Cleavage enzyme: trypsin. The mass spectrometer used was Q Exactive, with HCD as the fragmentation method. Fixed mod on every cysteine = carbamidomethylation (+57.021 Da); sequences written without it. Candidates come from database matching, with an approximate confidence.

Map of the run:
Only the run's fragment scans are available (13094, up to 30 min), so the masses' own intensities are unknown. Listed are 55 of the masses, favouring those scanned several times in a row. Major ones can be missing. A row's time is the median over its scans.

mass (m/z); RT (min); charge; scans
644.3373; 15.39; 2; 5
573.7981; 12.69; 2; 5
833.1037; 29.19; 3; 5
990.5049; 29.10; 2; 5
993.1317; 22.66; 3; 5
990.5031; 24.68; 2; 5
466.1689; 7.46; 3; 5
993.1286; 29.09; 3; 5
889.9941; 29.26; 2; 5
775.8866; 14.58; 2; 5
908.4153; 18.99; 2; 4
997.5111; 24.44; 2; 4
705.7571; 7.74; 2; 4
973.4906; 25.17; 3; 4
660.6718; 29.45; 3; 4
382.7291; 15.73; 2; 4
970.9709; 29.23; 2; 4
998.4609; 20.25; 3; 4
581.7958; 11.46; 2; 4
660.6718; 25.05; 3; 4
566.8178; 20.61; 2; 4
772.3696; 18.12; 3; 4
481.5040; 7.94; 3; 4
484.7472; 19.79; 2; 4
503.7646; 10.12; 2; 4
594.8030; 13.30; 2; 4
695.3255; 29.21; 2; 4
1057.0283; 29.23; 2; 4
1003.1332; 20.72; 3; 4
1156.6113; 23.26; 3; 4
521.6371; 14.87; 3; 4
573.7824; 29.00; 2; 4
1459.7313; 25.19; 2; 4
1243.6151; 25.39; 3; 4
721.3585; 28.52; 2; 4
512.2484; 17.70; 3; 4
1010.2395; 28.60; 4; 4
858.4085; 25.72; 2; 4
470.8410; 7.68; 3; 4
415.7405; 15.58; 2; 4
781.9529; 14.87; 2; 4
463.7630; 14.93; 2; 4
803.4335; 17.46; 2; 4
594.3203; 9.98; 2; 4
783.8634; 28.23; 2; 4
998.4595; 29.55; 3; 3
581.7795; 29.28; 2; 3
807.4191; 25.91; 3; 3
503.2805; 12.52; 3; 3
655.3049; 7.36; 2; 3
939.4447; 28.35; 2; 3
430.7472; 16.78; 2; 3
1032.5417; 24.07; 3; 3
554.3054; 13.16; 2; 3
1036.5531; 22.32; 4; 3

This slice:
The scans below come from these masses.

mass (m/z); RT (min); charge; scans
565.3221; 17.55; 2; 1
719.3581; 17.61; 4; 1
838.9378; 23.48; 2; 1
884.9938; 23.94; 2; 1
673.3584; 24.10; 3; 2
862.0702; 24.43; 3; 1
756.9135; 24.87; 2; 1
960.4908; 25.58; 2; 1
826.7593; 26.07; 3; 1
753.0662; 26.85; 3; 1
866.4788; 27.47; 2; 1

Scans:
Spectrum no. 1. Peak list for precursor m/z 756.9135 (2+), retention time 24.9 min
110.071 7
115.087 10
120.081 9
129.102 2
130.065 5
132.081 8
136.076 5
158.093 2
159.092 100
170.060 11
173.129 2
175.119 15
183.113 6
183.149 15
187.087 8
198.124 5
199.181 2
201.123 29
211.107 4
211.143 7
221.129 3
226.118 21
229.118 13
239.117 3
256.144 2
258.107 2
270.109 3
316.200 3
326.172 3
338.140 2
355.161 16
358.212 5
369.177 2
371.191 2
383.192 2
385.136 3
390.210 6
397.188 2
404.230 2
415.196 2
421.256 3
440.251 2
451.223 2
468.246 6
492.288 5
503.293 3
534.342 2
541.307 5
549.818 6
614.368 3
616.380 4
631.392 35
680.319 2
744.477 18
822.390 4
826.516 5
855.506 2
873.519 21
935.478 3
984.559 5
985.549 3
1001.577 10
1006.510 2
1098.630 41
Best candidate: EVWPQELPLFVR (very strong)
Identified fragments: Imm-W (159.09) | y9 (1098.63) | y5 (631.39) | a2 (201.12) | int PQ (226.12) | y7 (873.52) | y6 (744.48) | int PQE (355.16) | int LP-CO (183.15) | y1 (175.12) | b2 (229.12) | y8 (1001.58) | Imm-F (120.08) | int LP (211.14) | int PQEL (468.25) | y9(2+) (549.82) | int PQ-CO (198.12) | y8-H2O(2+) (492.29) | y9-NH3(2+) (541.31) | y8-NH3 (984.56) | int PLF (358.21) | b2-H2O (211.11) | y5-NH3 (614.37) | y3 (421.26) | y3-NH3 (404.23) | int QE (258.11) | y7-H2O (855.51) | int QEL (371.19) | b3-H2O (397.19) | b3 (415.20) | y1-NH3 (158.09) | y4 (534.34)
Probably mixed in: DLLSTYDFPGDDTPIIIGSAR, 3+, precursor 756.05. Ions: y4 (390.21) | y5 (503.29) | y6 (616.38) | y8 (826.52)

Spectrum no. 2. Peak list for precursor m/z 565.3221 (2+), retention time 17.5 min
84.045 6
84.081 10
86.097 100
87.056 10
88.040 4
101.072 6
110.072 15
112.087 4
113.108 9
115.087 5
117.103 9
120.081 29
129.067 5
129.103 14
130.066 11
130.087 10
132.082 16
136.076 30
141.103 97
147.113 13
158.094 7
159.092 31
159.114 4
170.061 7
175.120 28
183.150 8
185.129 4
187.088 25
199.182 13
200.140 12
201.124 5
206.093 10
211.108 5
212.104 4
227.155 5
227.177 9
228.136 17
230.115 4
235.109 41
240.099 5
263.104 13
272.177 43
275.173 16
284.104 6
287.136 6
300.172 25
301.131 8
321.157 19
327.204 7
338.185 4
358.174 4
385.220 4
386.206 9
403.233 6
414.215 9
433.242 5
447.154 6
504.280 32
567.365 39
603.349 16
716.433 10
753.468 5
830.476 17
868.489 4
Best candidate: LWNLVTQGAK (strong)
Identified fragments: Imm-L/I (86.10) | a2 (272.18) | y5 (504.28) | Imm-W (159.09) | b2 (300.17) | y8 (830.48) | y6 (603.35) | y3 (275.17) | y1-H2O (129.10) | y1 (147.11) | y2-H2O (200.14) | Imm-K-NH3 (84.08) | y7 (716.43) | y1-NH3 (130.09) | Imm-N (87.06) | b3 (414.22) | y4-NH3 (386.21) | int NLV (327.20) | Imm-Q-NH3 (84.05) | Imm-Q (101.07) | y4 (403.23) | int TQG (287.14) | y2-NH3 (201.12) | int TQGA (358.17) | y4-H2O (385.22)

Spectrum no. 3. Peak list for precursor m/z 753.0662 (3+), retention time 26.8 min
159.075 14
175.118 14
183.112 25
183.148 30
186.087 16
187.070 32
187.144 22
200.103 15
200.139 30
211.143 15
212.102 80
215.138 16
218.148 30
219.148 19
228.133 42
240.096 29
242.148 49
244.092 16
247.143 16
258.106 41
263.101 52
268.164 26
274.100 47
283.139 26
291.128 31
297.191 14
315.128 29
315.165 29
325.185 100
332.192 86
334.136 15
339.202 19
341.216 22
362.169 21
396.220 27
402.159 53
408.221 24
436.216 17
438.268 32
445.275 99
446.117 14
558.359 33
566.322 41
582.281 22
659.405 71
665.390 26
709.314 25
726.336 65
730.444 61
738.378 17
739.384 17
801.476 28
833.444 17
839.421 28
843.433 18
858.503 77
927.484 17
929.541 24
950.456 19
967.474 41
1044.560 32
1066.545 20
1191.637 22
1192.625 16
Best candidate: SGEQPNILQVFDAGAATIINAK (very strong)
Identified fragments: int PNI (325.19) | y4 (445.28) | y3 (332.19) | int PN (212.10) | y9 (858.50) | y6 (659.41) | b7 (726.34) | y7 (730.44) | b4 (402.16) | int FD (263.10) | int LQ (242.15) | b3 (274.10) | int NI (228.13) | int EQ (258.11) | int PNILQ (566.32) | b9 (967.47) | y5 (558.36) | int PNIL (438.27) | int GE (187.07) | y11 (1044.56) | y2 (218.15) | y2-H2O (200.14) | int EQ-H2O (240.10) | y3-NH3 (315.17) | int GEQ (315.13) | b8 (839.42) | y8 (801.48) | int PNILQV (665.39) | b7-NH3 (709.31) | y10 (929.54) | int NIL (341.22) | y12 (1191.64) | int TI-CO (187.14) | int VFD (362.17) | b10 (1066.55) | int VF-CO (219.15) | b9-NH3 (950.46) | int DAG (244.09) | int VF (247.14) | int TI (215.14) | int NA (186.09) | int AGA (200.10) | int FDA (334.14) | int GE-CO (159.08)

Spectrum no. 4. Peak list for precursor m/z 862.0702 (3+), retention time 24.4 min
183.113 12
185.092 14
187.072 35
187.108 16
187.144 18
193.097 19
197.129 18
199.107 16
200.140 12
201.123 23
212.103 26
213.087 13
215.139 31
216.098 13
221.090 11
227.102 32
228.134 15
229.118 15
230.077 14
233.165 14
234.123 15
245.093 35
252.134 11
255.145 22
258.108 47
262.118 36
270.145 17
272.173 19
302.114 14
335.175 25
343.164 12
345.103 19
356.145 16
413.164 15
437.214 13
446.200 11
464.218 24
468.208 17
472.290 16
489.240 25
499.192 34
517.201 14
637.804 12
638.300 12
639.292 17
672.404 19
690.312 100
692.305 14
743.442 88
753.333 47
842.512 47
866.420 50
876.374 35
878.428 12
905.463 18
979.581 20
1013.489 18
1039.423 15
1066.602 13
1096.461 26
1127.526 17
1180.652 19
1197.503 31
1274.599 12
Best candidate: IAHDMANIFNFITGYGEPEEGMK (very strong)
Identified fragments: y6 (690.31) | b8 (866.42) | b7 (753.33) | y8 (876.37) | y11 (1197.50) | y10 (1096.46) | y3 (335.18) | y4 (464.22) | b9 (1013.49) | b10 (1127.53) | b6 (639.29) | int EPE (356.15) | int GEPE (413.16) | b4 (437.21) | b11(2+)+i (638.30) | b11(2+) (637.80) | b11 (1274.60)

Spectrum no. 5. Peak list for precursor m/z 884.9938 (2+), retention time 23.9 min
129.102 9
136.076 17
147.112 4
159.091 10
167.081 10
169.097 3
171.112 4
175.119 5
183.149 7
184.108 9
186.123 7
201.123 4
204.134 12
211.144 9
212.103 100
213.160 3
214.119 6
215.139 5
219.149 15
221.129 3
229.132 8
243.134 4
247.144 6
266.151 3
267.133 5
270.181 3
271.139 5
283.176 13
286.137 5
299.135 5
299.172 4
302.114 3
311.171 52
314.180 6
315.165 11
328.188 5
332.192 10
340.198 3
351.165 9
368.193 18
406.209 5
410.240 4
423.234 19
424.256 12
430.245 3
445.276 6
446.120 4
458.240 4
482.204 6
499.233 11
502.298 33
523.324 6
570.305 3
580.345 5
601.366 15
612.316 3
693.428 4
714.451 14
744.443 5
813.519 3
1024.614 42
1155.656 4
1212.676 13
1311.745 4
Best candidate: VFPNVGMPNVLVGLQGK (very strong)
Identified fragments: int PNV (311.17) | y10 (1024.61) | y5 (502.30) | int PNVG (368.19) | a2 (219.15) | y6 (601.37) | y7 (714.45) | y12 (1212.68) | int PNVL (424.26) | y2 (204.13) | y3-NH3 (315.17) | int PNVGM (499.23) | y3 (332.19) | y1-H2O (129.10) | b2-H2O (229.13) | y2-H2O (186.12) | int PNVLV (523.32) | y3-H2O (314.18) | b2 (247.14) | y4 (445.28) | int NVG (271.14) | int PNVLVG (580.35) | y13 (1311.75) | y1 (147.11) | int GLQ (299.17) | y11 (1155.66) | b4 (458.24) | a4 (430.25) | int LVG (270.18) | y8 (813.52)

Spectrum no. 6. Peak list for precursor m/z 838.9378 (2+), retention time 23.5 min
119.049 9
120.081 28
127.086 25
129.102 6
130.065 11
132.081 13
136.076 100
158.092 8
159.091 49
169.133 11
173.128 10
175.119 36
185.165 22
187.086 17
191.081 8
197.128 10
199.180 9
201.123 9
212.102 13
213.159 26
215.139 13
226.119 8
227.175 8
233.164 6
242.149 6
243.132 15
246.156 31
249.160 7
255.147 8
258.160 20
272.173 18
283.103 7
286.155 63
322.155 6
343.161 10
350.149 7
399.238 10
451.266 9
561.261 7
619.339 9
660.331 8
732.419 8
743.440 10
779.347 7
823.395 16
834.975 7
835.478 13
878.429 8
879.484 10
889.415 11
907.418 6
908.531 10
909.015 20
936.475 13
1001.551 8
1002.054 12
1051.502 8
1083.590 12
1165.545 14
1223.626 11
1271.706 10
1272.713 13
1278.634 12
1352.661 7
Best candidate: VWILNDIYVAEDAR (very strong)
Identified fragments: Imm-Y (136.08) | b2 (286.16) | Imm-W (159.09) | y1 (175.12) | y2 (246.16) | a2 (258.16) | y7 (823.40) | y10 (1165.55) | y8 (936.48) | y11 (1278.63) | b3 (399.24) | int LND (343.16) | int IL-CO (199.18) | int IL (227.18) | y1-NH3 (158.09) | y9 (1051.50) | y6 (660.33) | y5 (561.26)

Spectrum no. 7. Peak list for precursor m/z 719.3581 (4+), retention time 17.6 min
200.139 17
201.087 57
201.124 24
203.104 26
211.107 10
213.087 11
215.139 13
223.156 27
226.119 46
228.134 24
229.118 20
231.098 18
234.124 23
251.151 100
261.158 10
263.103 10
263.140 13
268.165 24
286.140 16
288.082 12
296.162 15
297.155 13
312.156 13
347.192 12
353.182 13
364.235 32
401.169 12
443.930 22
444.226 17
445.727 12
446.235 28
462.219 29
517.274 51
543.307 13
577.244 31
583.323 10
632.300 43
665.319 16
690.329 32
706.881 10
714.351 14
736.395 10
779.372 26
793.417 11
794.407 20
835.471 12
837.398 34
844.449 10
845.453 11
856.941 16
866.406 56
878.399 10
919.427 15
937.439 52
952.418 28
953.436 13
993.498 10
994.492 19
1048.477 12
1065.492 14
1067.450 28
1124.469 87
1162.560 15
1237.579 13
Best candidate: LHLDTGVVLHAAGQANDPQASFDAAAER (very strong)
Identified fragments: b2 (251.15) | y8 (866.41) | y9 (937.44) | y5 (517.27) | y6 (632.30) | b3 (364.24) | y4 (446.24) | a2 (223.16) | y7 (779.37) | b17(2+) (856.94) | y11 (1162.56) | y9-H2O (919.43) | y10 (1065.49) | int PQA (297.16) | b10(2+) (543.31) | b8 (835.47) | y10-NH3 (1048.48) | b7 (736.40) | b14(2+) (706.88)

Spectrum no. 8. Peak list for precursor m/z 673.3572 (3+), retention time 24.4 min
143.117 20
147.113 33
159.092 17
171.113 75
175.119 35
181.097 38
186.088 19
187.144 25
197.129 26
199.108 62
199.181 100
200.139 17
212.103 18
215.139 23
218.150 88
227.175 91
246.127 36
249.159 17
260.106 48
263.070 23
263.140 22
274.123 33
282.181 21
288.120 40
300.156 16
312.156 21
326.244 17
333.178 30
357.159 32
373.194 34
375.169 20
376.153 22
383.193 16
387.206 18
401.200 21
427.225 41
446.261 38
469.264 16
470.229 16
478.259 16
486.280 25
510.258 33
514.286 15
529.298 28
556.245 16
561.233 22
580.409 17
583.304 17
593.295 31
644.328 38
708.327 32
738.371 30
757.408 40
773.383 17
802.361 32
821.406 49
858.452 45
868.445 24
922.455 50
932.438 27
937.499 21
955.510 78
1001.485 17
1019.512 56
Best candidate: LIVCITEGIPTLDM[Oxidation]LDAK (very strong)
Identified fragments: a2 (199.18) | b2 (227.18) | y2 (218.15) | y9-CH4SO (955.51) | y9 (1019.51) | y8 (922.46) | y7 (821.41) | y8-CH4SO (858.45) | y7-CH4SO (757.41) | int TEG (288.12) | y6-CH4SO (644.33) | y4 (446.26) | y9(2+) (510.26) | y1 (147.11) | int CIT-H2O (357.16) | y6 (708.33) | y5 (593.30) | y3 (333.18) | y5-CH4SO (529.30) | int LDM[Oxidation] (376.15) | int ITEG (401.20) | int CIT (375.17) | y2-H2O (200.14) | b3 (326.24) | int EGI (300.16) | y9-CH4SO(2+) (478.26)

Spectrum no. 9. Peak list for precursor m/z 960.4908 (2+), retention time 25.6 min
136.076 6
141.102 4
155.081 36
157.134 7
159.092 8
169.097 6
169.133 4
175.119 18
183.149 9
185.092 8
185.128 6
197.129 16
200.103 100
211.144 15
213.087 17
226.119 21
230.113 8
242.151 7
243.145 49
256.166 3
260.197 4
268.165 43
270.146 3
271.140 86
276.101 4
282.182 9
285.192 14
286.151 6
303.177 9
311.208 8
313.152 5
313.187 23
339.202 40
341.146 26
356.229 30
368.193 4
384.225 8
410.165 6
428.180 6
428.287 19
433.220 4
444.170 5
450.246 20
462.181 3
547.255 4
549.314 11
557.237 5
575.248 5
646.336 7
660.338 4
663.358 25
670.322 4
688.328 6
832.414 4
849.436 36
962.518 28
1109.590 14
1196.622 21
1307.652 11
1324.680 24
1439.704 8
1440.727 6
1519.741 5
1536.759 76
Best candidate: AGAALPDQSFLWNVFQR (very strong)
Identified fragments: b3 (200.10) | b4 (271.14) | y12 (1536.76) | a4 (243.15) | y6 (849.44) | a5 (356.23) | y7 (962.52) | int PDQ (341.15) | y5 (663.36) | y10 (1324.68) | int GAAL (313.19) | y9 (1196.62) | y3 (450.25) | y1 (175.12) | int PD (213.09) | int LP (211.14) | y8 (1109.59) | y4 (549.31) | y10-NH3 (1307.65) | y2 (303.18) | int ALP (282.18) | int LP-CO (183.15) | Imm-W (159.09) | b5 (384.23) | y11 (1439.70) | int PD-CO (185.09) | int AL-CO (157.13) | y5-NH3 (646.34) | int PDQSFL (688.33) | int PDQS (428.18) | int AL (185.13) | y2-NH3 (286.15) | y12-NH3 (1519.74) | int PDQSF (575.25) | y3-NH3 (433.22) | y6-NH3 (832.41) | int AAL (256.17)

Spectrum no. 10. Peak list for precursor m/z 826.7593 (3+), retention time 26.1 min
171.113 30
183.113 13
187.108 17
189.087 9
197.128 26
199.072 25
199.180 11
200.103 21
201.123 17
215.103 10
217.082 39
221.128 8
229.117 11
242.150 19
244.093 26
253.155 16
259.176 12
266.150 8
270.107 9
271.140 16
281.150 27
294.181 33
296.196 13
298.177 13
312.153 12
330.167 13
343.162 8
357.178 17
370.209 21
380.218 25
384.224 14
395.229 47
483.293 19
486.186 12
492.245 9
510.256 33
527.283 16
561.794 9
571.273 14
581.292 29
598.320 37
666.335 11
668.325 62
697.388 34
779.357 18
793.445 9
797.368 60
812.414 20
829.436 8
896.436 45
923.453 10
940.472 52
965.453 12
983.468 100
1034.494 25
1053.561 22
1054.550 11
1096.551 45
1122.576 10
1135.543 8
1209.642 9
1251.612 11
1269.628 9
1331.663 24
Best candidate: VAAQLDVDQISEIISVESADTFK (very strong)
Identified fragments: y9 (983.47) | y6 (668.33) | y7 (797.37) | b9 (940.47) | y3 (395.23) | y10 (1096.55) | y8 (896.44) | int SE (217.08) | b6 (598.32) | b7 (697.39) | y4 (510.26) | y2 (294.18) | b2 (171.11) | y5 (581.29) | int DQ (244.09) | int SE-H2O (199.07) | b10 (1053.56) | int AQ (200.10) | b4 (370.21) | b8 (812.41) | b3 (242.15) | b5 (483.29) | y7-H2O (779.36) | int SV (187.11) | int QLD (357.18) | int IS (201.12) | int AAQ (271.14) | int AAQL (384.22) | int IS-H2O (183.11) | int ISE (330.17) | y9-H2O (965.45) | int ISE-H2O (312.15) | b12-H2O (1251.61) | int LD (229.12) | b11-H2O (1122.58) | b9-NH3 (923.45) | int DV (215.10) | y4-H2O (492.25) | b12 (1269.63) | int SE-CO (189.09) | y11 (1209.64) | int VDQ (343.16)

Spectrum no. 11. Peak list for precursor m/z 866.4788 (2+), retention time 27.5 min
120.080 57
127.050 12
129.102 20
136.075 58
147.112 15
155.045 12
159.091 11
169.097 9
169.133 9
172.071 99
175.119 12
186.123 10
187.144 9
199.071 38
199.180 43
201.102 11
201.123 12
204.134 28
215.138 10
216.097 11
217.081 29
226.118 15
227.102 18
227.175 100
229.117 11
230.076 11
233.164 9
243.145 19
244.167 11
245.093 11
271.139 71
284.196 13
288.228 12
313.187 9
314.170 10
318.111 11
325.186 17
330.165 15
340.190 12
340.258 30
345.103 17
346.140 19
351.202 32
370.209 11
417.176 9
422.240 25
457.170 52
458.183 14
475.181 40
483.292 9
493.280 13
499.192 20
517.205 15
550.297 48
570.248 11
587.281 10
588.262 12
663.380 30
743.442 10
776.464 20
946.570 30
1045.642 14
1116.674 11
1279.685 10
Best candidate: GNVVDMAVGIIIGAAFGK (very strong)
Identified fragments: b2 (172.07) | b3 (271.14) | Imm-F (120.08) | y6 (550.30) | y3 (351.20) | y7 (663.38) | int III (340.26) | y10 (946.57) | y2 (204.13) | y4 (422.24) | y1-H2O (129.10) | y8 (776.46) | int VDM (346.14) | a3 (243.15) | y1 (147.11) | y11 (1045.64) | int GII (284.20) | y5 (493.28) | b2-NH3 (155.05) | y12 (1116.67) | int DMA (318.11) | b4 (370.21) | y2-H2O (186.12) | int VVD (314.17) | int VDMA (417.18) | int NVV (313.19)

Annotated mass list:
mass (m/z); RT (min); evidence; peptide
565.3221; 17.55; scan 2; LWNLVTQGAK
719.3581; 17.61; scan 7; LHLDTGVVLHAAGQANDPQASFDAAAER
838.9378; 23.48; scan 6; VWILNDIYVAEDAR
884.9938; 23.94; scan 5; VFPNVGMPNVLVGLQGK
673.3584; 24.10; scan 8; LIVCITEGIPTLDM[Oxidation]LDAK
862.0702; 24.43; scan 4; IAHDMANIFNFITGYGEPEEGMK
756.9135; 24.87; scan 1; EVWPQELPLFVR
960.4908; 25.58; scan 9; AGAALPDQSFLWNVFQR
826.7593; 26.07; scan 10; VAAQLDVDQISEIISVESADTFK
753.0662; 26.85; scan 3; SGEQPNILQVFDAGAATIINAK
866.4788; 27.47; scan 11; GNVVDMAVGIIIGAAFGK